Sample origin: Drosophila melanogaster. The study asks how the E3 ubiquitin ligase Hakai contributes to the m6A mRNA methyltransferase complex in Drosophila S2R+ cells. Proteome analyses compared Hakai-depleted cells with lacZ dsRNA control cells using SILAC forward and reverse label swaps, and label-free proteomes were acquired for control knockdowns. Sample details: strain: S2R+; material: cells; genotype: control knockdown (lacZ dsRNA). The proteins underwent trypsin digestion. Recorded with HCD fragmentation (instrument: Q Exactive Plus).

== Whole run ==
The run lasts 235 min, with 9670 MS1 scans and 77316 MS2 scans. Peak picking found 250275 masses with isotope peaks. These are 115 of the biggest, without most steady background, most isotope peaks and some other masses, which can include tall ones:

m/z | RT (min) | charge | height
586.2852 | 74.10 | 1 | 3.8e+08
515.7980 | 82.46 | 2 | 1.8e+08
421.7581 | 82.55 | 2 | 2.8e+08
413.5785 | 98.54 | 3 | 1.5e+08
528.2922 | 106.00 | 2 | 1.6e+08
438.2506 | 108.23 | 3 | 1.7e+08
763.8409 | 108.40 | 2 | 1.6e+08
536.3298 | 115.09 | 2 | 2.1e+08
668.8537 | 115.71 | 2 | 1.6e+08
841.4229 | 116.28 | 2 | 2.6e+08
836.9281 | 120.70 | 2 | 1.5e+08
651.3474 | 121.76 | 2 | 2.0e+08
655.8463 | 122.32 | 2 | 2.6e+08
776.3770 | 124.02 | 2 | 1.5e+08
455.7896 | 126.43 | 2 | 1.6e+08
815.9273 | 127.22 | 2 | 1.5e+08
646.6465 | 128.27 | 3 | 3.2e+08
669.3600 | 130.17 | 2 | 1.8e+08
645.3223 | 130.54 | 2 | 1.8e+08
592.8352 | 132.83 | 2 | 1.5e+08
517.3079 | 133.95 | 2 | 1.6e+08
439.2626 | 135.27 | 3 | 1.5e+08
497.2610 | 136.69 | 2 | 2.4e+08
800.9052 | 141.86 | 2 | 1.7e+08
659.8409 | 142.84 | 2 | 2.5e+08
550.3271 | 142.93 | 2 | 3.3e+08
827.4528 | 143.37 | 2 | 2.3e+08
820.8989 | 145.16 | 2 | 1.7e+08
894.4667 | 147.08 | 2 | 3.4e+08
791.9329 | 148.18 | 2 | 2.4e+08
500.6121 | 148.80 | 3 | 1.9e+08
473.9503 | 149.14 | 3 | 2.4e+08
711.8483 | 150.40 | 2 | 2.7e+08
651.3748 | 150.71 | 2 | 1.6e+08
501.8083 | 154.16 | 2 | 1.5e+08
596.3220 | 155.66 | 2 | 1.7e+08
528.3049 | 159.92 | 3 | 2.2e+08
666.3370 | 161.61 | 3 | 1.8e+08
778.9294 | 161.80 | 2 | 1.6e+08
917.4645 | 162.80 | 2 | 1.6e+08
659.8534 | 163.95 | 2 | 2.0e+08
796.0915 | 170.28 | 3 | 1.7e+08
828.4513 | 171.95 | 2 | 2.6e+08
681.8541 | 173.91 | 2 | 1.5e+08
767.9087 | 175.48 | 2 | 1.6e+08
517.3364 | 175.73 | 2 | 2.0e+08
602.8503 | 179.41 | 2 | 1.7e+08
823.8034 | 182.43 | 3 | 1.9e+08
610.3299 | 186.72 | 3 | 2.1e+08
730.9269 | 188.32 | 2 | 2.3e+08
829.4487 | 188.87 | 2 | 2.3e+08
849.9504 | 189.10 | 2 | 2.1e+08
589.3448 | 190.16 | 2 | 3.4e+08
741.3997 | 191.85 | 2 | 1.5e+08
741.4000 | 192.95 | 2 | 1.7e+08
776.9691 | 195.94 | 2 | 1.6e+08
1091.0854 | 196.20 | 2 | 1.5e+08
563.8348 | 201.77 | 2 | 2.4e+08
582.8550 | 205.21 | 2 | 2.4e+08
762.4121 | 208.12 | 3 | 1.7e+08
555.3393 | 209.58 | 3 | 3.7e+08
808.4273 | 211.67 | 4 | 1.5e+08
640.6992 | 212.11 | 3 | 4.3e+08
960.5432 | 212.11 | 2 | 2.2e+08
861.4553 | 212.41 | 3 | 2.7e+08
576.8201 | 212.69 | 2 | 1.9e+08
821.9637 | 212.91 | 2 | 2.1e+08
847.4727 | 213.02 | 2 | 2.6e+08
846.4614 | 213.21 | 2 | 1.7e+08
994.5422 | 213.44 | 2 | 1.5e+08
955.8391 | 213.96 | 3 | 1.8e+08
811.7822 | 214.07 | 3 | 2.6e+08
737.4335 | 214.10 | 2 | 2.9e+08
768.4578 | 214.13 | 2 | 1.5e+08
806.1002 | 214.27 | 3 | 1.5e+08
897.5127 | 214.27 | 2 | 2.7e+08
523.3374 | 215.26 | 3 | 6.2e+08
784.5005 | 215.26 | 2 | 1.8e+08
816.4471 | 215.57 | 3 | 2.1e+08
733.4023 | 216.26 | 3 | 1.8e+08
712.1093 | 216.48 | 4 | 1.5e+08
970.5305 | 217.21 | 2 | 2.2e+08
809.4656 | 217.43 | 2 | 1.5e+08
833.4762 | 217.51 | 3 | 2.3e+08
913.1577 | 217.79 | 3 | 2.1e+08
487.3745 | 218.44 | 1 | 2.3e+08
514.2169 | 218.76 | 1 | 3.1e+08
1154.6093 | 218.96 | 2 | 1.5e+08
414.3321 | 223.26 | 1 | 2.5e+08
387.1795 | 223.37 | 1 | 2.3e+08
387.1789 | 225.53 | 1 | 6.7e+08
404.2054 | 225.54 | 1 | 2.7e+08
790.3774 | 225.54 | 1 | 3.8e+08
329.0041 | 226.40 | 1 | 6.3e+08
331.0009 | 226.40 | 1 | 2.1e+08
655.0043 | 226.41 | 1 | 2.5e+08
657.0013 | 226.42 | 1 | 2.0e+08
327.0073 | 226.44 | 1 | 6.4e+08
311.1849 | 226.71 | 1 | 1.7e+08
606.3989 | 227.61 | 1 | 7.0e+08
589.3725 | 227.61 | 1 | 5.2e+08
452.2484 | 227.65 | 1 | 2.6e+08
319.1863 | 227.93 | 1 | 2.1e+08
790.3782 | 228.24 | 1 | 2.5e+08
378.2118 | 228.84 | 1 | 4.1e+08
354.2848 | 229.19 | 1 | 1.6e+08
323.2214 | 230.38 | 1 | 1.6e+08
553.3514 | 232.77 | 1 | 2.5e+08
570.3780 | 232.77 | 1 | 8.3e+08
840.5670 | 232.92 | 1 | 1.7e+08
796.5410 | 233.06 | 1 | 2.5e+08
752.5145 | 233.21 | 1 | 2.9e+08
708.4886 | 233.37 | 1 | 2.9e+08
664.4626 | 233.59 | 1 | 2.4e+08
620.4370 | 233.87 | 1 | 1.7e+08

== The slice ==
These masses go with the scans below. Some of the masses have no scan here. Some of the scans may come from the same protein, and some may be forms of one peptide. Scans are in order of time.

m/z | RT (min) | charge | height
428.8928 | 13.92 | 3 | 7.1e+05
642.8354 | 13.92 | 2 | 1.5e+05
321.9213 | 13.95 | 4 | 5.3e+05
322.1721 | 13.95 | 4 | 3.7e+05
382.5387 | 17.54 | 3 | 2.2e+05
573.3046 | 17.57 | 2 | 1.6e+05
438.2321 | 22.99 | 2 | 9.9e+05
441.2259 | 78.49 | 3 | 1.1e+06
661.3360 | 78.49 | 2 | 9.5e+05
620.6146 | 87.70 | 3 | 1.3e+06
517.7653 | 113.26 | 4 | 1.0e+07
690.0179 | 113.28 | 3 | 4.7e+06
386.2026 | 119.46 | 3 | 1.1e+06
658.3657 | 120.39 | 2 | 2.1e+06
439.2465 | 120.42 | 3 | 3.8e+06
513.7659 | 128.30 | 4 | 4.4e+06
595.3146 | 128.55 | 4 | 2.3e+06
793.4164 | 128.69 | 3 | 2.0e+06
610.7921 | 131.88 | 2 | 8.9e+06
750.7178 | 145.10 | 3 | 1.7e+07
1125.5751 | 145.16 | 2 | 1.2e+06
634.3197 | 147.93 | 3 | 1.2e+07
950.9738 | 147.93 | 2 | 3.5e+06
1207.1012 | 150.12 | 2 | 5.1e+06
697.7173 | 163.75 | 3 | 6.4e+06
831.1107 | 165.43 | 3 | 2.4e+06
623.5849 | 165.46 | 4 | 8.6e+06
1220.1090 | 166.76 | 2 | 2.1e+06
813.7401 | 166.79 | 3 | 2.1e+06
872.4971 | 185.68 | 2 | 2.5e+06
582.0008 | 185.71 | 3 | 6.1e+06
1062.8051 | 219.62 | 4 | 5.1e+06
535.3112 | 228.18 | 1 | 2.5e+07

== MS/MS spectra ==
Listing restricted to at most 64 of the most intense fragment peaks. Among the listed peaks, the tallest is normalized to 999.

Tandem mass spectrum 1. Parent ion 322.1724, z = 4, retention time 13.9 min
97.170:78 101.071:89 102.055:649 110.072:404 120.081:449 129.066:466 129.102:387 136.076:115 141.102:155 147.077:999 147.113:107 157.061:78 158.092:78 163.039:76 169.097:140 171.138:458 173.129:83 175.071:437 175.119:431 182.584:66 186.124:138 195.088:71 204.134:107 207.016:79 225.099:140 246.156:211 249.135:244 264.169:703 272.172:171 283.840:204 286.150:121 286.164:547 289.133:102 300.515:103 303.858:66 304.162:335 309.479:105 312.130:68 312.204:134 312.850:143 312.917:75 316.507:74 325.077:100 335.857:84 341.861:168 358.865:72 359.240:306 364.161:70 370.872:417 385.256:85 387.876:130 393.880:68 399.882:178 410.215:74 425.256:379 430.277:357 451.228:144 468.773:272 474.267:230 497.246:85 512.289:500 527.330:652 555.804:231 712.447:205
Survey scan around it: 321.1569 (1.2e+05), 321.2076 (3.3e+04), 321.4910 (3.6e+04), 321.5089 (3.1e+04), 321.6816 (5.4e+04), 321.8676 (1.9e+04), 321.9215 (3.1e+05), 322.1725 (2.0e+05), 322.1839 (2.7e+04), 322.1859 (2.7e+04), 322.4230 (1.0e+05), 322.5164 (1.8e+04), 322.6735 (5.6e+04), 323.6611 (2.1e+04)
Sequence: SSSSSHGKPALAR with an M+1 precursor
Match confidence: 99%
Protein: Protein 4.1 homolog (cora, Q9V8R9)
Interpreted peaks: y1 +R 175.12; y2 +A 246.16; y3 +L 359.24; y4 +A 430.28; y5 +P 527.33; y5(2+) 264.17; y7 +GK 712.45; y8(2+) +H 425.26; y8(3+) 283.84; y9(2+) +S 468.77; y9(3+) 312.85; y10(2+) +S 512.29; y10(3+) 341.86; y11(2+) +S 555.80; y11(3+) 370.87; y12(3+) +S 399.88; b2 +SS 175.07; b10(3+) 309.48; y1-NH3 158.09; b2-H2O 157.06; a2 147.08; int. PA-CO 141.10; int. PA 169.10; int. GK 186.12; int. HG 195.09; int. SH 225.10; int. SSH 312.13; int. SHGK 410.22; immonium H 110.07

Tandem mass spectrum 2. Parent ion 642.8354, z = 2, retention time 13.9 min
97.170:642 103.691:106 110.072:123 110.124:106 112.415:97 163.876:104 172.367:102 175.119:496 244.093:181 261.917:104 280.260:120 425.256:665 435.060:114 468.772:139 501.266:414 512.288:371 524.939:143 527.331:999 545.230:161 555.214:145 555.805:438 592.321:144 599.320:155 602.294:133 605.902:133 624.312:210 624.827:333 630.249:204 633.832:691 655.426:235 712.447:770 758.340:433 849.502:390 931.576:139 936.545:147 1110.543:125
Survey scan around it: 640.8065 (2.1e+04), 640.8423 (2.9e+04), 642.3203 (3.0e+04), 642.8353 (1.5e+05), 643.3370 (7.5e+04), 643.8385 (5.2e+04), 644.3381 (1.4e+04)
Sequence: SSSSSHGKPALAR
Match confidence: 99%
Protein: Protein 4.1 homolog (cora, Q9V8R9)
Interpreted peaks: y1 +R 175.12; y5 527.33; y6 +K 655.43; y7 +G 712.45; y8 +H 849.50; y8(2+) 425.26; y9 +S 936.55; y9(2+) 468.77; y10(2+) +S 512.29; y11(2+) +S 555.81; y12(2+) +S 599.32; b7 630.25; b8 +K 758.34; b12 1110.54; b3-H2O 244.09; b6-H2O 555.21; prec-H2O(2+) 633.83; immonium H 110.07

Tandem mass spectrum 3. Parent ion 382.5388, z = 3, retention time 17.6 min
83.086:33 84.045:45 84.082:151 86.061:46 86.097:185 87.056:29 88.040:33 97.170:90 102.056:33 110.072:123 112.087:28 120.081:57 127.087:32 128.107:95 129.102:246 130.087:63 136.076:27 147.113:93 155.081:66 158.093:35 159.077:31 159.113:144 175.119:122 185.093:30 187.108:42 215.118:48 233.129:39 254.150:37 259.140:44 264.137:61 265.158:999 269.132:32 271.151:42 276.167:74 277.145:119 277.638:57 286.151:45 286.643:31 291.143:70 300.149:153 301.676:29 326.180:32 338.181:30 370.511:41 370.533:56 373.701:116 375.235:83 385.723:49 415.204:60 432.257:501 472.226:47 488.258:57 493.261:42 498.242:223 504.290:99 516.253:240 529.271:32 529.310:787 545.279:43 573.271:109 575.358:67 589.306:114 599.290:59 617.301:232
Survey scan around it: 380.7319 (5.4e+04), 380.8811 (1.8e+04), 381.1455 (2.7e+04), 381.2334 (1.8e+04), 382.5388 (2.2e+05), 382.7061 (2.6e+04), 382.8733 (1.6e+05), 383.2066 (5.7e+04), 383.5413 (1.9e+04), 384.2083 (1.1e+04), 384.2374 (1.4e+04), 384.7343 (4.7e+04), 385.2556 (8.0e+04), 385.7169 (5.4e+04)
Sequence: NRGSTTPGVTR
Match confidence: 99%
Protein: Protein 4.1 homolog (cora, Q9V8R9)
Interpreted peaks: y1 +R 175.12; y2 +T 276.17; y3 +V 375.24; y4 +G 432.26; y5 +P 529.31; y5(2+) 265.16; b2 +NR 271.15; b4 +GS 415.20; b5 +T 516.25; b6 +T 617.30; y1-NH3 158.09; y2-NH3 259.14; b5-H2O 498.24; b6-H2O 599.29; b6-H2O(2+) 300.15; a1 87.06; a5 488.26; a6 589.31; int. PG-CO 127.09; int. PG 155.08; int. PGV 254.15; immonium R-NH3 112.09

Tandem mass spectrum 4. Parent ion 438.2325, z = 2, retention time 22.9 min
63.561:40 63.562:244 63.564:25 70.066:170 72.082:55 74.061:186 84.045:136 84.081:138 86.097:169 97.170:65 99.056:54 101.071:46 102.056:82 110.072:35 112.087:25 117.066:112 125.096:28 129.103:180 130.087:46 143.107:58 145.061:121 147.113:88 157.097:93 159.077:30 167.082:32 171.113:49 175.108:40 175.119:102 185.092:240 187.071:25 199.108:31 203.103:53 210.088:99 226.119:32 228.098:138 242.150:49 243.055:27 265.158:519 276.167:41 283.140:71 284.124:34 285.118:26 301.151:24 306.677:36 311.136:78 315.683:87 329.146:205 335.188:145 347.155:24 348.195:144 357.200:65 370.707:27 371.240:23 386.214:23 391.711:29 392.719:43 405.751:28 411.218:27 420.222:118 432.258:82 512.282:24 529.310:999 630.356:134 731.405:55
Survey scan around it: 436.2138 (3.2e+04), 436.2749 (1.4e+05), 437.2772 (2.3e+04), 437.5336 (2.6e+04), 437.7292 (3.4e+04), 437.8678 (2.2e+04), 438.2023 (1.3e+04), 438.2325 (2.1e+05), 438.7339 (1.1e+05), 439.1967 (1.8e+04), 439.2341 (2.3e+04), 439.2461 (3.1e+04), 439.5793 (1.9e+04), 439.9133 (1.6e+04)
Against scan 3, the neutral mass is about 270.14 Da lighter. The peaks in common include that scan's y1, y2, y4, y5 and y5(2+). Shifted by that mass: scan 3's b4 to 145.06 (b2 here), b6 to 347.16 (b4 here).
Sequence: GSTTPGVTR
Match confidence: 99%
Protein: Protein 4.1 homolog (cora, Q9V8R9)
Interpreted peaks: y1 +R 175.12; y2 +T 276.17; y4 +GV 432.26; y5 +P 529.31; y5(2+) 265.16; y6 +T 630.36; y6(2+) 315.68; y7 +T 731.41; b2 +GS 145.06; b4 +TT 347.16; y5-NH3 512.28; y6-H2O(2+) 306.68; y7-H2O(2+) 357.20; b3-H2O 228.10; b4-H2O 329.15; a2 117.07; int. GV-CO 129.10; int. GV 157.10; int. TP-CO 171.11; int. TT-CO 175.11; int. TT-H2O 185.09; int. TP 199.11; int. TT 203.10; immonium P 70.07; immonium V 72.08; immonium T 74.06; immonium R-NH3 112.09

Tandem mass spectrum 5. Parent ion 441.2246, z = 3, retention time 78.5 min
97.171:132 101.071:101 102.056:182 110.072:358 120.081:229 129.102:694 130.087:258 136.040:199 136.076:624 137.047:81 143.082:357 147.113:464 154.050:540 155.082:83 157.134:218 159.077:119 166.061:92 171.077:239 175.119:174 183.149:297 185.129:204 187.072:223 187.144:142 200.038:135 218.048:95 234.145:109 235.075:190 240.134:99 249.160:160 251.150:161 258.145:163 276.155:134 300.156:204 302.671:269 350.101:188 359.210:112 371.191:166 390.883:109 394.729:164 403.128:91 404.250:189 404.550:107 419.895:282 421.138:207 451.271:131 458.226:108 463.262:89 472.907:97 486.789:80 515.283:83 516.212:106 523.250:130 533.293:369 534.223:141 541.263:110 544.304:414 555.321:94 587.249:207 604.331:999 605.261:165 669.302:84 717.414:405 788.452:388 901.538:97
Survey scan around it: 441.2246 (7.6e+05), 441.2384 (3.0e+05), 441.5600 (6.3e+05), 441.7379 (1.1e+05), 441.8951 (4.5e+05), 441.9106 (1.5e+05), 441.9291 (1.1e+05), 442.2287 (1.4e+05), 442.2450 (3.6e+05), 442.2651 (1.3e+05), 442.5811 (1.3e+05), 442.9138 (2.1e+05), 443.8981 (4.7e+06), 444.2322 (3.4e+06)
Sequence: SM(ox)DALALAEKEK
Match confidence: 90%
Protein: Protein 4.1 homolog (cora, Q9V8R9)
Interpreted peaks: y1 +K 147.11; y2 +E 276.16; y3 +K 404.25; y4 +E 533.29; y5 +A 604.33; y5(2+) 302.67; y6 +L 717.41; y6(2+) 359.21; y7 +A 788.45; y7(2+) 394.73; y8 +L 901.54; y8(2+) 451.27; y9(2+) +A 486.79; y10(2+) +D 544.30; b2 +SM(ox) 235.08; b3 +D 350.10; b4 +A 421.14; b5 +L 534.22; b6 +A 605.26; y1-H2O 129.10; y1-NH3 130.09; y2-H2O 258.15; y4-H2O 515.28; b2-CH4SO 171.08; b4-H2O 403.13; b5-H2O 516.21; b6-CH4SO 541.26; b6-H2O 587.25; prec-CH4SO(3+) 419.90; int. AL-CO 157.13; int. DA-CO 159.08; int. AL 185.13; int. DA 187.07; int. DAL 300.16; int. DALA 371.19; int. AEKE 458.23; immonium E 102.06

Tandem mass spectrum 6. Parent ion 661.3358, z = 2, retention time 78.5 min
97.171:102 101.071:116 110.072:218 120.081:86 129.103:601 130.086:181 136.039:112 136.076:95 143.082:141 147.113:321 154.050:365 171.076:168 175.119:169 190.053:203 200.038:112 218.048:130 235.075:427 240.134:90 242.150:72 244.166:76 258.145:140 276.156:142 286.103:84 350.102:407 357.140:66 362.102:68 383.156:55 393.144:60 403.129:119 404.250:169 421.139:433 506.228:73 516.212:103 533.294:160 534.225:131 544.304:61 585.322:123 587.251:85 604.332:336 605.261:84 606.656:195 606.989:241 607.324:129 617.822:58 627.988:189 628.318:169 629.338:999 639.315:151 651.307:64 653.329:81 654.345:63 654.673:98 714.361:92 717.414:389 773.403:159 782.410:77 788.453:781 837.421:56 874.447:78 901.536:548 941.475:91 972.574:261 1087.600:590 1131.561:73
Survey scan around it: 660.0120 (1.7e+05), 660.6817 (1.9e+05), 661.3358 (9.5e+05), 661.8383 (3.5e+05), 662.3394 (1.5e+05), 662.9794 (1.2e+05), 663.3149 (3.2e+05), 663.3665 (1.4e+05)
Same neutral mass as scan 5, in a different charge state and at about the same time. Recurring here: that scan's y2, y3, y4, y5, y6, y7, y8 and y10(2+).
Sequence: SM(ox)DALALAEKEK
Match confidence: 99%
Protein: Protein 4.1 homolog (cora, Q9V8R9)
Interpreted peaks: y1 +K 147.11; y2 +E 276.16; y3 +K 404.25; y4 +E 533.29; y5 +A 604.33; y6 +L 717.41; y7 +A 788.45; y8 +L 901.54; y9 +A 972.57; y10 +D 1087.60; y10(2+) 544.30; y11(2+) +M(ox) 617.82; b2 +SM(ox) 235.08; b3 +D 350.10; b4 +A 421.14; b5 +L 534.23; b6 +A 605.26; y1-H2O 129.10; y1-NH3 130.09; y2-H2O 258.15; b2-CH4SO 171.08; b3-CH4SO 286.10; b4-CH4SO 357.14; b4-H2O 403.13; b5-H2O 516.21; b6-H2O 587.25; b7-CH4SO 654.35; a4 393.14; a5 506.23; prec-CH4SO(2+) 629.34

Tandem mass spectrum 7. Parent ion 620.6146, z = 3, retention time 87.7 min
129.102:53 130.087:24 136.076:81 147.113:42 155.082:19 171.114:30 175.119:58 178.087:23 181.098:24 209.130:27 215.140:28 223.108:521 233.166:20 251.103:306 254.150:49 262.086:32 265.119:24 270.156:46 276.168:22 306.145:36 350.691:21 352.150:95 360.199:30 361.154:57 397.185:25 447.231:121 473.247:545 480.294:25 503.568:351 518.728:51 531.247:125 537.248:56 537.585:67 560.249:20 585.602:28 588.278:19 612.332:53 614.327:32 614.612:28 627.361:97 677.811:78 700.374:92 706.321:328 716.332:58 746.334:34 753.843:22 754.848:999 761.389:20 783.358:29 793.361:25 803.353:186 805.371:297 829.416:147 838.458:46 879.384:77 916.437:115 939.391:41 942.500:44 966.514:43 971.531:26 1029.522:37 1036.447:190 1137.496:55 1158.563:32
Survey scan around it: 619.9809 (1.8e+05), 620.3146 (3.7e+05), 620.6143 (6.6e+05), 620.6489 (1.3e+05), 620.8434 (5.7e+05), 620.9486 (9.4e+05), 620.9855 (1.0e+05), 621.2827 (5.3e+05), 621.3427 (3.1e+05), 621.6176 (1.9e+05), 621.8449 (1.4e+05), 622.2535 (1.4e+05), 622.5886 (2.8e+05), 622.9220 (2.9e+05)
Sequence: SYTPGGFRYDQDPNSR
Match confidence: 99%
Protein: Protein 4.1 homolog (cora, Q9V8R9)
Interpreted peaks: y1 +R 175.12; y4 +PNS 473.25; y5 +D 588.28; y6 +Q 716.33; y11(2+) 677.81; y12(2+) +G 706.32; y13(2+) +P 754.85; y13(3+) 503.57; y14(2+) +T 805.37; y14(3+) 537.25; b2 +SY 251.10; b3 +T 352.15; y13-NH3(2+) 746.33; a2 223.11; prec-H2O(3+) 614.61; int. PG 155.08; int. YT 265.12; immonium Y 136.08; y14(3+)+i 537.59

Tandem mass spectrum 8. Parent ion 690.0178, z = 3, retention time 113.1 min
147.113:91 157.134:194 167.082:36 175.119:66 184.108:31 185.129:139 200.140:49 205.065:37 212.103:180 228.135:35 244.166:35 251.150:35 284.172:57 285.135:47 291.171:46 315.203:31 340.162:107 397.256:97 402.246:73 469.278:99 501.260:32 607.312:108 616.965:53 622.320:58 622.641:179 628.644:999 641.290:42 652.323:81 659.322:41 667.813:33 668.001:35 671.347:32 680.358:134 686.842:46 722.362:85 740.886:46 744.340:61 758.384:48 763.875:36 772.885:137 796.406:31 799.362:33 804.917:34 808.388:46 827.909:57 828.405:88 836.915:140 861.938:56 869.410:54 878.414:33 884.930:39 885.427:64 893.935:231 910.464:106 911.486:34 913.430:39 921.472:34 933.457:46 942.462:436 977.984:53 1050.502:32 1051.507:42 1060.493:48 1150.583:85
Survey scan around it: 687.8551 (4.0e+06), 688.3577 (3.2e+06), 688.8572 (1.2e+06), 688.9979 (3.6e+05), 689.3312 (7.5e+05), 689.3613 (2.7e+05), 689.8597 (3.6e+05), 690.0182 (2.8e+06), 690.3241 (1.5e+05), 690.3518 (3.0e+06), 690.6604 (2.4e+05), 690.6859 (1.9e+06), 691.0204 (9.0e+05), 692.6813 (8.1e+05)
Sequence: IAPNQTAELEDKVM(ox)DLHK
Match confidence: 99%
Protein: Protein 4.1 homolog (cora, Q9V8R9)
Interpreted peaks: y1 +K 147.11; y2 +H 284.17; y3 +L 397.26; y5 +M(ox)D 659.32; y6 +V 758.38; y8(2+) +DK 501.26; y10(2+) +LE 622.32; y11(2+) +E 686.84; y12(2+) +A 722.36; y13(2+) +T 772.89; y14(2+) +Q 836.92; y15(2+) +N 893.94; y16(2+) +P 942.46; y16(3+) 628.64; y17(2+) +A 977.98; y17(3+) 652.32; b2 +IA 185.13; y13-CH4SO(2+) 740.89; y13-H2O(2+) 763.88; y14-CH4SO(2+) 804.92; y14-H2O(2+) 827.91; y14-NH3(2+) 828.41; y15-CH4SO(2+) 861.94; y15-H2O(2+) 884.93; y15-NH3(2+) 885.43; y16-CH4SO(2+) 910.46; y16-H2O(2+) 933.46; b8-NH3 808.39; b9-NH3 921.47; b10-NH3 1050.50; a2 157.13; int. PN-CO 184.11; int. PN 212.10; int. LH 251.15; int. PNQ 340.16; int. PNQTAE 641.29

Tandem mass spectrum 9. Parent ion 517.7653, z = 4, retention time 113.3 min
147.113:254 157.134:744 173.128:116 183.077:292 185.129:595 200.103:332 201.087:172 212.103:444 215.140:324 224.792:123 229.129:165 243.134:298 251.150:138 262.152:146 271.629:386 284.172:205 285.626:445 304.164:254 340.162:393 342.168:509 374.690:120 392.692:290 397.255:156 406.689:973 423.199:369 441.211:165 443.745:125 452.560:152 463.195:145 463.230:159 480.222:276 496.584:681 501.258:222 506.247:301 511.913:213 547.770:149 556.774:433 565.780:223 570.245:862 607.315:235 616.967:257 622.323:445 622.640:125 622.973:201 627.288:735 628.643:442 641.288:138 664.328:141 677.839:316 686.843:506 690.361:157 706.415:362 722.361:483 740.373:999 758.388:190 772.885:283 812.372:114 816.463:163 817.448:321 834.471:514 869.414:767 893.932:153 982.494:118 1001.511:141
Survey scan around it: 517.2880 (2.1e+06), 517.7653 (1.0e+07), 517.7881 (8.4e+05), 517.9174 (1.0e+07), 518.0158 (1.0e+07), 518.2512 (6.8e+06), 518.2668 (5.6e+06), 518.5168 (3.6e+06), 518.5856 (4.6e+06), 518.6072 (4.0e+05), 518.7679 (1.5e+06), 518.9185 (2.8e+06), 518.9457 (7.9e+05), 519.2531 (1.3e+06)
The same neutral mass as scan 8, at another charge and at about the same time. Shared peaks include that scan's y6, y8(2+), y10(2+), y11(2+), y12(2+), y13(2+), y15(2+) and y16(3+).
Sequence: IAPNQTAELEDKVM(ox)DLHK
Match confidence: 99%
Protein: Protein 4.1 homolog (cora, Q9V8R9)
Interpreted peaks: y1 +K 147.11; y2 +H 284.17; y3 +L 397.26; y6 +VM(ox)D 758.39; y7(2+) +K 443.75; y8 +D 1001.51; y8(2+) 501.26; y9(2+) +E 565.78; y10(2+) +L 622.32; y11(2+) +E 686.84; y12(2+) +A 722.36; y13(2+) +T 772.89; y15(2+) +NQ 893.93; y16(3+) +P 628.64; b2 +IA 185.13; y6-H2O 740.37; y9-H2O(2+) 556.77; y11-H2O(2+) 677.84; y12-CH4SO(2+) 690.36; b6-H2O 607.32; a2 157.13; int. PNQ 340.16; int. PNQT 441.21; int. PNQTAE 641.29

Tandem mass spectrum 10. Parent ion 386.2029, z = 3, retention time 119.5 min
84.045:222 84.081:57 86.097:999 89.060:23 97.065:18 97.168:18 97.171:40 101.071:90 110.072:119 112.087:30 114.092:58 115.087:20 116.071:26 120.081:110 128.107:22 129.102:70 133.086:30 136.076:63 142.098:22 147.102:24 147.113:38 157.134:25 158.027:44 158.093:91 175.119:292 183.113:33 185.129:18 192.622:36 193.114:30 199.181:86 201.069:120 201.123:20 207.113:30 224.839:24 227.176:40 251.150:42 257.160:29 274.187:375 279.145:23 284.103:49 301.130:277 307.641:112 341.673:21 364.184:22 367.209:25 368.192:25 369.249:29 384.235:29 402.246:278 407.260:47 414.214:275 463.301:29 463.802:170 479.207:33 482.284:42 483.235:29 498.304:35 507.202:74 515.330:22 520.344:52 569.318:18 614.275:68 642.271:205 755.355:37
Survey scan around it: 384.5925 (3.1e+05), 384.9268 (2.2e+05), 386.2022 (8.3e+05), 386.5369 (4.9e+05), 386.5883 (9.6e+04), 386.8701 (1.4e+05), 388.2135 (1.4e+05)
Sequence: YHLC(nem)LQVR
Match confidence: 99%
Protein: Protein 4.1 homolog (cora, Q9V8R9)
Interpreted peaks: y1 +R 175.12; y2 +V 274.19; y3 +Q 402.25; y4 +L 515.33; b2 +YH 301.13; b3 +L 414.21; b4 +C(nem) 642.27; b5 +L 755.36; y1-NH3 158.09; y2-NH3 257.16; y3-H2O 384.24; y3-NH3(2+) 193.11; y4-NH3 498.30; b7-NH3(2+) 483.24; a4 614.28; int. HL 251.15; int. HLC(nem) 479.21; immonium Q-NH3 84.05; immonium L/I 86.10; immonium Q 101.07; immonium H 110.07; immonium R-NH3 112.09; immonium Y 136.08

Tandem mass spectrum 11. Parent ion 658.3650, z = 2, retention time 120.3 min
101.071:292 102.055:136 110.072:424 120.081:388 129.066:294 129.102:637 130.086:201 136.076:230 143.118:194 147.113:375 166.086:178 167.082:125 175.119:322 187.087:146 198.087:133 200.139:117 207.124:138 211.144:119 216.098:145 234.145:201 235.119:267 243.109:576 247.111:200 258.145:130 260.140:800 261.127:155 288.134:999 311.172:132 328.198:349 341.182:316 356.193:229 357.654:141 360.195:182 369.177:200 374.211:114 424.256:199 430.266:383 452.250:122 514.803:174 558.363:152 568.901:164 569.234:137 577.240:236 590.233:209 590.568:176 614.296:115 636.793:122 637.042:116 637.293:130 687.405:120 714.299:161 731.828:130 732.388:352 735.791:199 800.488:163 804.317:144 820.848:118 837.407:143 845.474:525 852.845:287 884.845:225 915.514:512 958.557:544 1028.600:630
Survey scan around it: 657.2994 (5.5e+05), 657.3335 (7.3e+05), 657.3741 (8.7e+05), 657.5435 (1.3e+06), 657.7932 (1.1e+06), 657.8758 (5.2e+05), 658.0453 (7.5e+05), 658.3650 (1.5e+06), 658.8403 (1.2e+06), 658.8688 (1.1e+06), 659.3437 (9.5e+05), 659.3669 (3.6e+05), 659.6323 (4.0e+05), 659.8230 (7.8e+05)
Sequence: TWLDLEKPVSK
Match confidence: 99%
Protein: Protein 4.1 homolog (cora, Q9V8R9)
Interpreted peaks: y1 +K 147.11; y2 +S 234.15; y4 +PV 430.27; y5 +K 558.36; y6 +E 687.41; y7 +L 800.49; y8 +D 915.51; y9 +L 1028.60; y9(2+) 514.80; b2 +TW 288.13; y1-H2O 129.10; y1-NH3 130.09; a2 260.14; immonium E 102.06

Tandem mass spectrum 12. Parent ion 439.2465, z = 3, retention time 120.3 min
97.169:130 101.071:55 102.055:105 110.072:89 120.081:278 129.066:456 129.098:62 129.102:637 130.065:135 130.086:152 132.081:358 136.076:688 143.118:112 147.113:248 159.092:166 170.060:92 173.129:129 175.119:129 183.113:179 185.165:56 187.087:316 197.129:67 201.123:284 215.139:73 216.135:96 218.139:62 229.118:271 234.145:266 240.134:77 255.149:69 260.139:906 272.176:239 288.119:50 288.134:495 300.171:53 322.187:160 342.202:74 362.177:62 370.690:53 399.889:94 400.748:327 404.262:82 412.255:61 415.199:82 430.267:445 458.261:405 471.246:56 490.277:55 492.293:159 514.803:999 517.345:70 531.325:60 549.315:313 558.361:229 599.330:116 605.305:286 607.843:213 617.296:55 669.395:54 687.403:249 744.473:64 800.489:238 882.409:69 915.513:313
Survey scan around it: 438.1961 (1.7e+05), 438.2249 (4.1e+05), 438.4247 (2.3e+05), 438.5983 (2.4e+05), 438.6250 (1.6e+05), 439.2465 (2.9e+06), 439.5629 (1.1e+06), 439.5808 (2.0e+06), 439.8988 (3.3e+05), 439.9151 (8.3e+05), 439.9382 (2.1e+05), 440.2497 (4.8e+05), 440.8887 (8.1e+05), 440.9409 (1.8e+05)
The same neutral mass as scan 11, at another charge and at about the same time. Recurring here: that scan's y1, y2, y4, y5, y6, y7, y8 and y9(2+).
Sequence: TWLDLEKPVSK
Match confidence: 99%
Protein: Protein 4.1 homolog (cora, Q9V8R9)
Interpreted peaks: y1 +K 147.11; y2 +S 234.15; y4 +PV 430.27; y5 +K 558.36; y6 +E 687.40; y7 +L 800.49; y7(2+) 400.75; y8 +D 915.51; y8(2+) 458.26; y9(2+) +L 514.80; y10(2+) +W 607.84; b2 +TW 288.13; y1-H2O 129.10; y1-NH3 130.09; y2-H2O 216.14; y4-H2O 412.26; y6-H2O 669.40; y10-NH3(2+) 599.33; a2 260.14; int. PV 197.13; int. LD-CO 201.12; int. LD 229.12; int. WL-CO 272.18; int. WL 300.17; int. LDL 342.20; int. WLD 415.20; int. LDLE 471.25; immonium E 102.06; immonium W 159.09
Probably mixed in: LRGYDYGGIFR, charge 3, m/z 439.56; its peaks: y1 175.12; y2 322.19; b4 490.28; y4 492.29; y5 549.32; b5 605.31; b8 882.41

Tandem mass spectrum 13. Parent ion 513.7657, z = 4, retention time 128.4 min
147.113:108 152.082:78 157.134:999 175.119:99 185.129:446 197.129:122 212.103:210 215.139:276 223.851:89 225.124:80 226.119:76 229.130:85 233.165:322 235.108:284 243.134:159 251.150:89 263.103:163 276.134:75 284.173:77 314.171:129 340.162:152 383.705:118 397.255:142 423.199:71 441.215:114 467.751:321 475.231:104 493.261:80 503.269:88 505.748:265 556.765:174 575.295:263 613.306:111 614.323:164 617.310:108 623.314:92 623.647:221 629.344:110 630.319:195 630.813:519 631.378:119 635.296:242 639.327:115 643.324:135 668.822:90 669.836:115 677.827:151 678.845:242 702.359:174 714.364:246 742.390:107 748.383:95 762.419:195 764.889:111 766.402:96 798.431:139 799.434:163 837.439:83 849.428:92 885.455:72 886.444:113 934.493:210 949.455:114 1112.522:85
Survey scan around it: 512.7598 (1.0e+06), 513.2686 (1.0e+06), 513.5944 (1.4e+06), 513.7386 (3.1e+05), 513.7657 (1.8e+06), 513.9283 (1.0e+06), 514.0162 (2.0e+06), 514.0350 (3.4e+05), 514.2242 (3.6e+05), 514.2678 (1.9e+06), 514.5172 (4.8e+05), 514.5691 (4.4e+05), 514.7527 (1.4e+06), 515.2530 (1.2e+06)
Compared with scan 8, this peptide measures about 16.00 Da lighter. Shared peaks include scan 8's b2, y1, y2 and y3. Moved by the same mass, divided by the ion's charge: that scan's y5 to 643.32, y6 to 742.39, y8(2+) to 493.26, y10(2+) to 614.32, y11(2+) to 678.85.
Sequence: IAPNQTAELEDKVMDLHK
Match confidence: 99%
Protein: Protein 4.1 homolog (cora, Q9V8R9)
Interpreted peaks: y1 +K 147.11; y2 +H 284.17; y3 +L 397.26; y5 +MD 643.32; y6 +V 742.39; y8(2+) +DK 493.26; y10(2+) +LE 614.32; y11(2+) +E 678.85; y12(2+) +A 714.36; y13(2+) +T 764.89; y16(3+) +PNQ 623.31; b2 +IA 185.13; y11-H2O(2+) 669.84; a2 157.13; int. PNQ 340.16
Probably mixed in: ALEIYSNIGHM(ox)FK, charge 3, m/z 513.59; its peaks: b3 314.17; y3 441.22; y5 635.30; y6 748.38; y8 949.46; y9 1112.52

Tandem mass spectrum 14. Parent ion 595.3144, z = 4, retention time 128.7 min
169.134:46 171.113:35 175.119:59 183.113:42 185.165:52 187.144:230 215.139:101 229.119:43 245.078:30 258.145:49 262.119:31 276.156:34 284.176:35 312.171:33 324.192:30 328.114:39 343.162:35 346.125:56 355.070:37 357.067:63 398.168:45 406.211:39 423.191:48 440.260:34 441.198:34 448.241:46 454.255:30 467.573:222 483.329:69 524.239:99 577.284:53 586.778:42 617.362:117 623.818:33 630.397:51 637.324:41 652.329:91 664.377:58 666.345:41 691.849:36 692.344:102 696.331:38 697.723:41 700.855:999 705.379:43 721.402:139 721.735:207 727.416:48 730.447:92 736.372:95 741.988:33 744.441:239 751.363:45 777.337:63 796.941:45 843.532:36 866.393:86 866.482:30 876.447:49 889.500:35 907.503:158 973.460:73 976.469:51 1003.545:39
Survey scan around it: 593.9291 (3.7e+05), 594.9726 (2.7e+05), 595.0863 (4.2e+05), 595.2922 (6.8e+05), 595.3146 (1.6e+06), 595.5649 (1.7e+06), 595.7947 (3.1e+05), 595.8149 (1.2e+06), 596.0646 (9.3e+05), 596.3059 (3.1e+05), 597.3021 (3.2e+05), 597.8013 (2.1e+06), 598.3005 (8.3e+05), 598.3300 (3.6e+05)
Sequence: KIGLAFNYAPGNENALKETAEK
Match confidence: 99%
Protein: Protein 4.1 homolog (cora, Q9V8R9)
Interpreted peaks: y2 +EK 276.16; y4 +TA 448.24; y5 +E 577.28; y6 +K 705.38; y8 +AL 889.50; y9 +N 1003.55; y11(2+) +NE 623.82; y12(2+) +G 652.33; y13(2+) +P 700.86; y13(3+) 467.57; y14(2+) +A 736.37; b5 483.33; b6 +F 630.40; b7 +N 744.44; b8 +Y 907.50; b8(2+) 454.26; y2-H2O 258.15; y13-H2O(2+) 691.85; y13-NH3(2+) 692.34; b7-NH3 727.42; int. IG 171.11; int. FN 262.12; int. PGNE 398.17

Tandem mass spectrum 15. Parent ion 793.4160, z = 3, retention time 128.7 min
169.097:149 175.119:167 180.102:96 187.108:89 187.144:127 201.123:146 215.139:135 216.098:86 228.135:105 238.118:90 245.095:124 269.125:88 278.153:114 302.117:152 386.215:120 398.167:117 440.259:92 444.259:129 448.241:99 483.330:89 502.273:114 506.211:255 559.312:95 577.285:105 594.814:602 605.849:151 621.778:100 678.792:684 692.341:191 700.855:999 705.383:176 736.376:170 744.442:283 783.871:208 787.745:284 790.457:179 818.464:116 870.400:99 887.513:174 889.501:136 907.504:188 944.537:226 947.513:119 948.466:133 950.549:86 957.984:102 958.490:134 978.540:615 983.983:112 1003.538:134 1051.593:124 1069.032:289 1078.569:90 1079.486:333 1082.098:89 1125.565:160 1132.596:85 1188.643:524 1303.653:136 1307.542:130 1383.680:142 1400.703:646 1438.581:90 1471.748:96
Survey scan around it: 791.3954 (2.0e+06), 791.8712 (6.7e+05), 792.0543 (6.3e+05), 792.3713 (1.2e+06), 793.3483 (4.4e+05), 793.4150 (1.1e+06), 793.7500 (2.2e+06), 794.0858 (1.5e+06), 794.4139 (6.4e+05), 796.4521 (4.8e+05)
Same neutral mass as scan 14, in a different charge state and at about the same time. Shared peaks include that scan's b8, y4, y5, y6, y8, y9, y13(2+) and y14(2+).
Sequence: KIGLAFNYAPGNENALKETAEK
Match confidence: 99%
Protein: Protein 4.1 homolog (cora, Q9V8R9)
Interpreted peaks: y4 448.24; y5 +E 577.29; y6 +K 705.38; y7 +L 818.46; y8 +A 889.50; y9 +N 1003.54; y9(2+) 502.27; y12 +GNE 1303.65; y13 +P 1400.70; y13(2+) 700.86; y14 +A 1471.75; y14(2+) 736.38; y17(2+) +FNY 948.47; y18(2+) +A 983.98; y20(2+) +GL 1069.03; y21(2+) +I 1125.57; b5 483.33; b7 +FN 744.44; b8 +Y 907.50; b9 +A 978.54; y13-NH3 1383.68; y13-NH3(2+) 692.34; a9 950.55; prec-NH3(3+) 787.75; int. AP 169.10; int. PGN 269.13; int. PGNE 398.17
Probably mixed in: HPPPAGPPPVIGAPM(ox)GPPPPLPNR, charge 3, m/z 792.76; its peaks: y1 175.12; y3 386.22; y7 790.46; y8 887.51; y9 944.54; b10 947.51

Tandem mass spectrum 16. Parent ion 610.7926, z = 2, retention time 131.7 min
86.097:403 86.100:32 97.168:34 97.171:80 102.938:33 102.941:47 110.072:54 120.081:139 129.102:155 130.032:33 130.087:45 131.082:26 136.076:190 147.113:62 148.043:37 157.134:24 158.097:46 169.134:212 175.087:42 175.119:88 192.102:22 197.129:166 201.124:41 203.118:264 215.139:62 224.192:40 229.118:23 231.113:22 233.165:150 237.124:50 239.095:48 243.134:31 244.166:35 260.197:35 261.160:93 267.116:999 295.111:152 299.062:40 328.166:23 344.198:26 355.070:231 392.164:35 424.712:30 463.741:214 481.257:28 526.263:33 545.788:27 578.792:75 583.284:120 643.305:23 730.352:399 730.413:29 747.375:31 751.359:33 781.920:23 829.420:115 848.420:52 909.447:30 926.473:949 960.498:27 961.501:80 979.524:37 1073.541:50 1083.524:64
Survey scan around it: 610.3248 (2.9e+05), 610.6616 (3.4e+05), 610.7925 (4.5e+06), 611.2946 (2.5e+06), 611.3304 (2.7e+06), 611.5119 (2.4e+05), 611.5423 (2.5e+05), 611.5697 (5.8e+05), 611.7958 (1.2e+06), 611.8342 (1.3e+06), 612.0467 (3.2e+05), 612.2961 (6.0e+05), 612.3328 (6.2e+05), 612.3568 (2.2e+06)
Sequence: M(ox)FPVFGSTYR
Match confidence: 99%
Protein: Protein 4.1 homolog (cora, Q9V8R9)
Interpreted peaks: y1 +R 175.12; y4 +STY 526.26; y5 +G 583.28; y6 +F 730.35; y7 +V 829.42; y8 +P 926.47; y8(2+) 463.74; y9 +F 1073.54; b2 +M(ox)F 295.11; b3 +P 392.16; y8-NH3 909.45; b2-CH4SO 231.11; b3-CH4SO 328.17; a2 267.12; prec-CH4SO(2+) 578.79; int. PV-CO 169.13; int. PV 197.13; int. FPV 344.20; immonium F 120.08; immonium Y 136.08

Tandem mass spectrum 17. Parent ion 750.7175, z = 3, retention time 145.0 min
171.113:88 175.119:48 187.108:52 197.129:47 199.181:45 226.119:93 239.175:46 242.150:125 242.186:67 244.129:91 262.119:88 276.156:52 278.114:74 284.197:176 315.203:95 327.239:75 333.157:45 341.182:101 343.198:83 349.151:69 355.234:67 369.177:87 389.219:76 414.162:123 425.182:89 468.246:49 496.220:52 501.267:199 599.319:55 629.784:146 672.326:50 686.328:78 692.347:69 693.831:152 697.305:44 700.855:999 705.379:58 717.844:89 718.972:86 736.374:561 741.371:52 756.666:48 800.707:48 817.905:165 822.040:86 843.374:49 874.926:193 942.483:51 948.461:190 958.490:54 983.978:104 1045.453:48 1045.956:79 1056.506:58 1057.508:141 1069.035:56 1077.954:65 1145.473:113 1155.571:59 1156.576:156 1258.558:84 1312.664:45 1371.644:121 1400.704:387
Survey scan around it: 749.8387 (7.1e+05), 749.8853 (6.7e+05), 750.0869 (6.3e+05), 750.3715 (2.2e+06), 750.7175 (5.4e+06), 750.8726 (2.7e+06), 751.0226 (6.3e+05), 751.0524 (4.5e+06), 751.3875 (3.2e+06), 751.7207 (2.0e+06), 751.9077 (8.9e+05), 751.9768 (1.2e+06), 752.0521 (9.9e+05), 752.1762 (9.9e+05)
Against scan 15, this peptide measures about 128.10 Da lighter. Shared peaks include that scan's y6, y13, y13(2+), y14(2+), y17(2+), y18(2+) and y20(2+). Shifted by that mass: scan 15's b5 to 355.23 (b4 here).
Sequence: IGLAFNYAPGNENALKETAEK
Match confidence: 99%
Protein: Protein 4.1 homolog (cora, Q9V8R9)
Interpreted peaks: y2 +EK 276.16; y6 705.38; y13 1400.70; y13(2+) 700.86; y14(2+) +A 736.37; y15(2+) +Y 817.91; y16(2+) +N 874.93; y17(2+) +F 948.46; y18(2+) +A 983.98; y20(2+) +GL 1069.04; b2 +IG 171.11; b3 +L 284.20; b4 +A 355.23; y13-NH3(2+) 692.35; b6-NH3 599.32; a4 327.24; int. APG 226.12; int. GLA 242.15; int. LK 242.19; int. FN 262.12; int. NY 278.11; int. AFN 333.16; int. NYA 349.15; int. GLAF 389.22; int. FNY 425.18; int. AFNY 496.22

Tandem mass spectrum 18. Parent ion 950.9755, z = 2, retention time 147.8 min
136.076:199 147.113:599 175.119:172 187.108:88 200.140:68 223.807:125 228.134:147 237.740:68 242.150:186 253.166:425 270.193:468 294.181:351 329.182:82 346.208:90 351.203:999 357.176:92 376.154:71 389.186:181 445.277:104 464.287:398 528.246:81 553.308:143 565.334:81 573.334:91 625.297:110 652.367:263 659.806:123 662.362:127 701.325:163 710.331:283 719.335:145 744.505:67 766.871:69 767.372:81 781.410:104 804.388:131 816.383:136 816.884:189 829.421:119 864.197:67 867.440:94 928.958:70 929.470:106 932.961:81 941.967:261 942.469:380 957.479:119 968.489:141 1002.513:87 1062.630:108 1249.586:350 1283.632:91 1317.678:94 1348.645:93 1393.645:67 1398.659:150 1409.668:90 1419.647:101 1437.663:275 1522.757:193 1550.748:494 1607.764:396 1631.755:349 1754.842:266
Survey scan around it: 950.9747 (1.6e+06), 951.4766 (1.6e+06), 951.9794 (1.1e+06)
Sequence: IRPGEFEQYESTIGFK
Match confidence: 99%
Protein: Protein 4.1 homolog (cora, Q9V8R9)
Interpreted peaks: y1 +K 147.11; y2 +F 294.18; y3 +G 351.20; y4 +I 464.29; y5 +T 565.33; y6 +S 652.37; y7 +E 781.41; y11 1348.65; y14 +PGE 1631.76; y14(2+) 816.38; b2 +IR 270.19; b5 +PGE 553.31; b7 +FE 829.42; b8 +Q 957.48; b10 +YE 1249.59; b10(2+) 625.30; b12 +ST 1437.66; b12(2+) 719.34; b13 +I 1550.75; b14 +G 1607.76; b14(2+) 804.39; b15 +F 1754.84; b2-NH3 253.17; b11-H2O(2+) 659.81; b12-H2O 1419.65; b12-H2O(2+) 710.33; b13-H2O(2+) 766.87; b13-NH3(2+) 767.37; a12 1409.67; a13 1522.76; prec-H2O(2+) 941.97; prec-NH3(2+) 942.47; immonium Y 136.08; y14(2+)+i 816.88

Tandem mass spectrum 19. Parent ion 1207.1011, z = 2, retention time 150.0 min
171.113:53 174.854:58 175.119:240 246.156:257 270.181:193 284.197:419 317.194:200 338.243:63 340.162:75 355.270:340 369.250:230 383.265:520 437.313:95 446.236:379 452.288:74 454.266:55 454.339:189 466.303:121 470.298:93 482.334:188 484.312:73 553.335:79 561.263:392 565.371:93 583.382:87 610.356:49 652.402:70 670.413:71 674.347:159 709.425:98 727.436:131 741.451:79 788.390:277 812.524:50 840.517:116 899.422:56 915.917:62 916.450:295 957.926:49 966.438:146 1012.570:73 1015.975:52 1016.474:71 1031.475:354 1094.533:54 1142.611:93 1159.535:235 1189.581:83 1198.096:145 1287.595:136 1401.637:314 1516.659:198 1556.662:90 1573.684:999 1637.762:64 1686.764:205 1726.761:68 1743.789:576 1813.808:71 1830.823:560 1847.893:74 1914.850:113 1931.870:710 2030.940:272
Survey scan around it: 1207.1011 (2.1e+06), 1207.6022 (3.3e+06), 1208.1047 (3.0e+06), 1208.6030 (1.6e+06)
Sequence: LGLVVTSGLGDNQQDQNLDEAAR
Match confidence: 99%
Protein: Protein 4.1 homolog (cora, Q9V8R9)
Interpreted peaks: y1 +R 175.12; y2 +A 246.16; y3 +A 317.19; y4 +E 446.24; y5 +D 561.26; y6 +L 674.35; y7 +N 788.39; y8 +Q 916.45; y9 +D 1031.48; y10 +Q 1159.54; y11 +Q 1287.60; y12 +N 1401.64; y13 +D 1516.66; y14 +G 1573.68; y15 +L 1686.76; y16 +G 1743.79; y17 +S 1830.82; y17(2+) 915.92; y18 +T 1931.87; y18(2+) 966.44; y19 +V 2030.94; y19(2+) 1015.98; b2 +LG 171.11; b3 +L 284.20; b4 +V 383.27; b5 +V 482.33; b6 +T 583.38; b7 +S 670.41; b8 +G 727.44; b9 +L 840.52; b11 +GD 1012.57; y8-NH3 899.42; y14-NH3 1556.66; y16-NH3 1726.76; y17-NH3 1813.81; y18-NH3 1914.85; y18-NH3(2+) 957.93; b6-H2O 565.37; b7-H2O 652.40; b8-H2O 709.43; a4 355.27; a5 454.34; a9 812.52; prec-H2O(2+) 1198.10; int. GLV 270.18; int. GLVV 369.25; y19(2+)+i 1016.47

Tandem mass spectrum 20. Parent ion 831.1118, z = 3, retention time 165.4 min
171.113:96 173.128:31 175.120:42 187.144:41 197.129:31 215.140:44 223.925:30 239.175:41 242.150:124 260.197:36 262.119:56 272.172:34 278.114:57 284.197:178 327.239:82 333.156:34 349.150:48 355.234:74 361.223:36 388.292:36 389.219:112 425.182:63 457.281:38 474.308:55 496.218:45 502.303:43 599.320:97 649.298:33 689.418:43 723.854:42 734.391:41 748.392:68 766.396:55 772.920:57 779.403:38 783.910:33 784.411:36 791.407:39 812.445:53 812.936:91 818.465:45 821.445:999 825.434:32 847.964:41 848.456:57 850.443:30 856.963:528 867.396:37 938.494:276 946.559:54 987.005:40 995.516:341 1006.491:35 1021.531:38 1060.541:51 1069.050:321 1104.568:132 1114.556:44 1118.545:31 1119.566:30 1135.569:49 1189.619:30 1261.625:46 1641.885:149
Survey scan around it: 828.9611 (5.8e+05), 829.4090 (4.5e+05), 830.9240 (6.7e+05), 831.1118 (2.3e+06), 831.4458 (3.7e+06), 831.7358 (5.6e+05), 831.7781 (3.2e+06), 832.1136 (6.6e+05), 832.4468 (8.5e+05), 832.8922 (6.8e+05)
Compared with scan 17, the neutral mass is about 241.18 Da heavier. The peaks in common include that scan's b2, b3 and b4. Shifted by that mass, divided by the ion's charge: scan 17's y6 to 946.56 (y8 here), y13 to 1641.89 (y15 here), y13(2+) to 821.45 (y15(2+) here), y14(2+) to 856.96 (y16(2+) here), y15(2+) to 938.49 (y17(2+) here).
Sequence: IGLAFNYAPGNENALKETAEKLK
Match confidence: 99%
Protein: Protein 4.1 homolog (cora, Q9V8R9)
Interpreted peaks: y2 +LK 260.20; y3 +K 388.29; y6 +TAE 689.42; y7 +E 818.47; y8 +K 946.56; y14(2+) 772.92; y15 +P 1641.89; y15(2+) 821.45; y16(2+) +A 856.96; y17(2+) +Y 938.49; y18(2+) +N 995.52; y19(2+) +F 1069.05; y20(2+) +A 1104.57; y22(2+) +GL 1189.62; b2 +IG 171.11; b3 +L 284.20; b4 +A 355.23; b5 +F 502.30; b7 +NY 779.40; b8 +A 850.44; y15-H2O(2+) 812.45; y15-NH3(2+) 812.94; y16-H2O(2+) 847.96; y16-NH3(2+) 848.46; y18-NH3(2+) 987.01; y19-NH3(2+) 1060.54; b6-NH3 599.32; a4 327.24; a5 474.31; prec-NH3(3+) 825.43; int. GLA 242.15; int. FN 262.12; int. NY 278.11; int. AFN 333.16; int. NYA 349.15; int. GLAF 389.22; int. FNY 425.18; int. AFNY 496.22

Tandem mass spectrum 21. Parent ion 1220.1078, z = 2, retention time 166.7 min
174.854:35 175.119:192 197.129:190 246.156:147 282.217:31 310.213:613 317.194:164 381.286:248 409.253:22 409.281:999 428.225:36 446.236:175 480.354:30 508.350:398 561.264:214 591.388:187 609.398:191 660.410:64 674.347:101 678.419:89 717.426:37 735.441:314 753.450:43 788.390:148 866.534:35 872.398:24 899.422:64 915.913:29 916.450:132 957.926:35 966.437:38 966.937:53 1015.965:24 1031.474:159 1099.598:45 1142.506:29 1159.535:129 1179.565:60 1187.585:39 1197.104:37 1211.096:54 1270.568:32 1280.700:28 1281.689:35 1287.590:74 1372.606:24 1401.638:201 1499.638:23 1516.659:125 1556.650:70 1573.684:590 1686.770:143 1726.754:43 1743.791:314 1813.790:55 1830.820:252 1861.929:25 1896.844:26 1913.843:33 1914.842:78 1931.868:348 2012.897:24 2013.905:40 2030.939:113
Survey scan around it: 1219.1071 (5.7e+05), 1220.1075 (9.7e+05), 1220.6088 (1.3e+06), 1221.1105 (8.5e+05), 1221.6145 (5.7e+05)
Against scan 19, this peptide measures about 26.01 Da heavier. Recurring here: scan 19's y15, y16, y17, y17(2+), y18, y18(2+), y19 and y19(2+). Shifted by that mass: scan 19's b2 to 197.13, b3 to 310.21, b4 to 409.28, b5 to 508.35, b6 to 609.40.
Sequence: (+26)-LGLVVTSGLGDNQQDQNLDEAAR
Match confidence: 85%
Not ruled out: something else (15%)
Protein: Protein 4.1 homolog (cora, Q9V8R9)
Interpreted peaks: y1 +R 175.12; y2 +A 246.16; y3 +A 317.19; y4 +E 446.24; y5 +D 561.26; y6 +L 674.35; y7 +N 788.39; y8 +Q 916.45; y9 +D 1031.47; y10 +Q 1159.54; y11 +Q 1287.59; y12 +N 1401.64; y13 +D 1516.66; y14 +G 1573.68; y15 +L 1686.77; y16 +G 1743.79; y16(2+) 872.40; y17 +S 1830.82; y17(2+) 915.91; y18 +T 1931.87; y18(2+) 966.44; y19 +V 2030.94; y19(2+) 1015.97; b2 +(+26)-LG 197.13; b3 +L 310.21; b4 +V 409.28; b5 +V 508.35; b6 +T 609.40; b8 +SG 753.45; b9 +L 866.53; y4-H2O 428.23; y8-NH3 899.42; y10-NH3 1142.51; y11-NH3 1270.57; y13-NH3 1499.64; y14-NH3 1556.65; y16-NH3 1726.75; y17-NH3 1813.79; y18-H2O 1913.84; y18-NH3 1914.84; y18-NH3(2+) 957.93; y19-NH3 2013.91; b6-H2O 591.39; b7-H2O 678.42; b8-H2O 735.44; b18-NH3 1861.93; a3 282.22; a4 381.29; a5 480.35; prec-H2O(2+) 1211.10; y18(2+)+i 966.94

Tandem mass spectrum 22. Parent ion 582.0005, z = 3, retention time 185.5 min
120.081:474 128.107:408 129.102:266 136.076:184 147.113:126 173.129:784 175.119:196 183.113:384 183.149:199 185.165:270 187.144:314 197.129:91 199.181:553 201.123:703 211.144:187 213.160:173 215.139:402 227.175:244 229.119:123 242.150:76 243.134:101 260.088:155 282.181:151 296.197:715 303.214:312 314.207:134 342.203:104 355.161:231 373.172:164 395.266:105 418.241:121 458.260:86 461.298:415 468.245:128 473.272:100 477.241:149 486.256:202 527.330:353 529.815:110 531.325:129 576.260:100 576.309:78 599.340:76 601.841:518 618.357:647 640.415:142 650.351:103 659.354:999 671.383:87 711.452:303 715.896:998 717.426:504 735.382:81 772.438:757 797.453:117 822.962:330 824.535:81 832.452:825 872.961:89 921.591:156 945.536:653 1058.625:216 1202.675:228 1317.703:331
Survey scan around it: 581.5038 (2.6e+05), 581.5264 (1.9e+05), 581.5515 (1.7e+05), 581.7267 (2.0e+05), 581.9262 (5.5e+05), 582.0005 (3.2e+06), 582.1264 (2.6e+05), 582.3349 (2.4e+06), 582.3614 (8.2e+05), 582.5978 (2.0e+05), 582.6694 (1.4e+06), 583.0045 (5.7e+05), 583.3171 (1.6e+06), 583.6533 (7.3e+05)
Sequence: VTLLDGSLLDVSIDRK
Match confidence: 99%
Protein: Protein 4.1 homolog (cora, Q9V8R9)
Interpreted peaks: y1 +K 147.11; y2 +R 303.21; y3 +D 418.24; y4 +I 531.33; y5 +S 618.36; y6 +V 717.43; y7 +D 832.45; y8 +L 945.54; y8(2+) 473.27; y9 +L 1058.63; y9(2+) 529.82; y11 +GS 1202.68; y11(2+) 601.84; y12 +D 1317.70; y12(2+) 659.35; y13(2+) +L 715.90; y14(2+) +L 772.44; y15(2+) +T 822.96; b2 +VT 201.12; b3 +L 314.21; b6 +LDG 599.34; y1-H2O 129.10; y12-H2O(2+) 650.35; b2-H2O 183.11; b3-H2O 296.20; a2 173.13; int. TL-CO 187.14; int. TL-H2O 197.13; int. LL-CO 199.18; int. TL 215.14; int. LL 227.18; int. LD 229.12; int. DGS 260.09; int. LLD 342.20; int. LDGS 373.17
Probably mixed in: ELPLALPALAR, charge 2, m/z 582.36; its peaks: y1 175.12; b2 243.13; y5 527.33; y6 640.42; y7 711.45; y8 824.54; y9 921.59

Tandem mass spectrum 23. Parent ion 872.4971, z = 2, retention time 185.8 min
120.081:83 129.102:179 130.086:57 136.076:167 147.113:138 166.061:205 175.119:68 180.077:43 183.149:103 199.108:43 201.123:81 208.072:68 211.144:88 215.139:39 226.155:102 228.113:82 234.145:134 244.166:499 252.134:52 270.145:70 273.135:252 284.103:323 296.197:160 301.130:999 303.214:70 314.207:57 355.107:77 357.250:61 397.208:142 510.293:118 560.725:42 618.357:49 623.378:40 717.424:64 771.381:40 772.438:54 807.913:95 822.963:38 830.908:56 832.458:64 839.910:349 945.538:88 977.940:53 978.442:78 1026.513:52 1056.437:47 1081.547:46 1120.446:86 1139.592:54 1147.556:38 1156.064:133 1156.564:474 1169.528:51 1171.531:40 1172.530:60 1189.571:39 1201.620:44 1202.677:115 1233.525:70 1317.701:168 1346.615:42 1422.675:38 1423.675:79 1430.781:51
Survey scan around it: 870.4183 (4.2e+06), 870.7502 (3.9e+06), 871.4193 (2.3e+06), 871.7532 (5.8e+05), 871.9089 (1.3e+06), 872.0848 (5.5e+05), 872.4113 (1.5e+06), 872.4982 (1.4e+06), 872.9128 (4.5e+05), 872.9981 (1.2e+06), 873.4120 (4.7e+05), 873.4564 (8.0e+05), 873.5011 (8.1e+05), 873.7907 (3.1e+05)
Same neutral mass as scan 22, at another charge and at about the same time. The peaks in common include that scan's y5, y6, y7, y8, y11, y12, y14(2+) and y15(2+).
Sequence: VTLLDGSLLDVSIDRK
Match confidence: 99%
Protein: Protein 4.1 homolog (cora, Q9V8R9)
Interpreted peaks: y1 +K 147.11; y2 +R 303.21; y5 +SID 618.36; y6 +V 717.42; y7 +D 832.46; y8 +L 945.54; y11 +GSL 1202.68; y12 +D 1317.70; y13 +L 1430.78; y14(2+) +L 772.44; y15(2+) +T 822.96; b2 +VT 201.12; b3 +L 314.21; y1-H2O 129.10; y1-NH3 130.09; b3-H2O 296.20

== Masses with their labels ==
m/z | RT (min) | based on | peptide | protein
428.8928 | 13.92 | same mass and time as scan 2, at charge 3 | SSSSSHGKPALAR | cora
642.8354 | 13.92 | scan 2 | SSSSSHGKPALAR | cora
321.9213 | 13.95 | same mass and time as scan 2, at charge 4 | SSSSSHGKPALAR | cora
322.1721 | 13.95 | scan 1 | SSSSSHGKPALAR with an M+1 precursor | cora
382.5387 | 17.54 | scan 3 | NRGSTTPGVTR | cora
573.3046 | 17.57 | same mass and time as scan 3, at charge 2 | NRGSTTPGVTR | cora
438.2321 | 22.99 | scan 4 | GSTTPGVTR | cora
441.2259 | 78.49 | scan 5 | SM(ox)DALALAEKEK | cora
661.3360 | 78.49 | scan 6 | SM(ox)DALALAEKEK | cora
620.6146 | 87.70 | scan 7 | SYTPGGFRYDQDPNSR | cora
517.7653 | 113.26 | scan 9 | IAPNQTAELEDKVM(ox)DLHK | cora
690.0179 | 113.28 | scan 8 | IAPNQTAELEDKVM(ox)DLHK | cora
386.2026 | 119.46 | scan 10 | YHLC(nem)LQVR | cora
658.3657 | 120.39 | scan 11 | TWLDLEKPVSK | cora
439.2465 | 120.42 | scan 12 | TWLDLEKPVSK | cora
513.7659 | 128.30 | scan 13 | IAPNQTAELEDKVMDLHK | cora
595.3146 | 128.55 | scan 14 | KIGLAFNYAPGNENALKETAEK | cora
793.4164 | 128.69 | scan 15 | KIGLAFNYAPGNENALKETAEK | cora
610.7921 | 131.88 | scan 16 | M(ox)FPVFGSTYR | cora
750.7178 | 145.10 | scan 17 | IGLAFNYAPGNENALKETAEK | cora
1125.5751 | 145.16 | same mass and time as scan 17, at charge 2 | IGLAFNYAPGNENALKETAEK | cora
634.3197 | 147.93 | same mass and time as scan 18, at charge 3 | IRPGEFEQYESTIGFK | cora
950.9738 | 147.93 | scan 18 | IRPGEFEQYESTIGFK | cora
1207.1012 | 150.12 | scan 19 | LGLVVTSGLGDNQQDQNLDEAAR | cora
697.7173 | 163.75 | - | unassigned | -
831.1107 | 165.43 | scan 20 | IGLAFNYAPGNENALKETAEKLK | cora
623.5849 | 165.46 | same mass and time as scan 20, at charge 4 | IGLAFNYAPGNENALKETAEKLK | cora
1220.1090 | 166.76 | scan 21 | (+26)-LGLVVTSGLGDNQQDQNLDEAAR | cora
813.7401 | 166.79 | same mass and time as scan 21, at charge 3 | (+26)-LGLVVTSGLGDNQQDQNLDEAAR | cora
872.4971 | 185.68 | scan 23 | VTLLDGSLLDVSIDRK | cora
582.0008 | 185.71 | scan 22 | VTLLDGSLLDVSIDRK | cora
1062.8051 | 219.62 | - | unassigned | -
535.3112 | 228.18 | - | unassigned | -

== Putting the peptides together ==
- Scans 1, 2, 3, 4, 5, 6, 7, 8, 9, 10, 11, 12, 13, 14, 15, 16, 17, 18, 19, 20, 21, 22 and 23: 15 peptides of Protein 4.1 homolog (cora, Q9V8R9). These scans cover residues 23-51, 85-95, 125-132, 178-195, 274-289, 323-332, 366-377, 516-538, 543-553, 571-586 and 604-627 of its 1698 residues.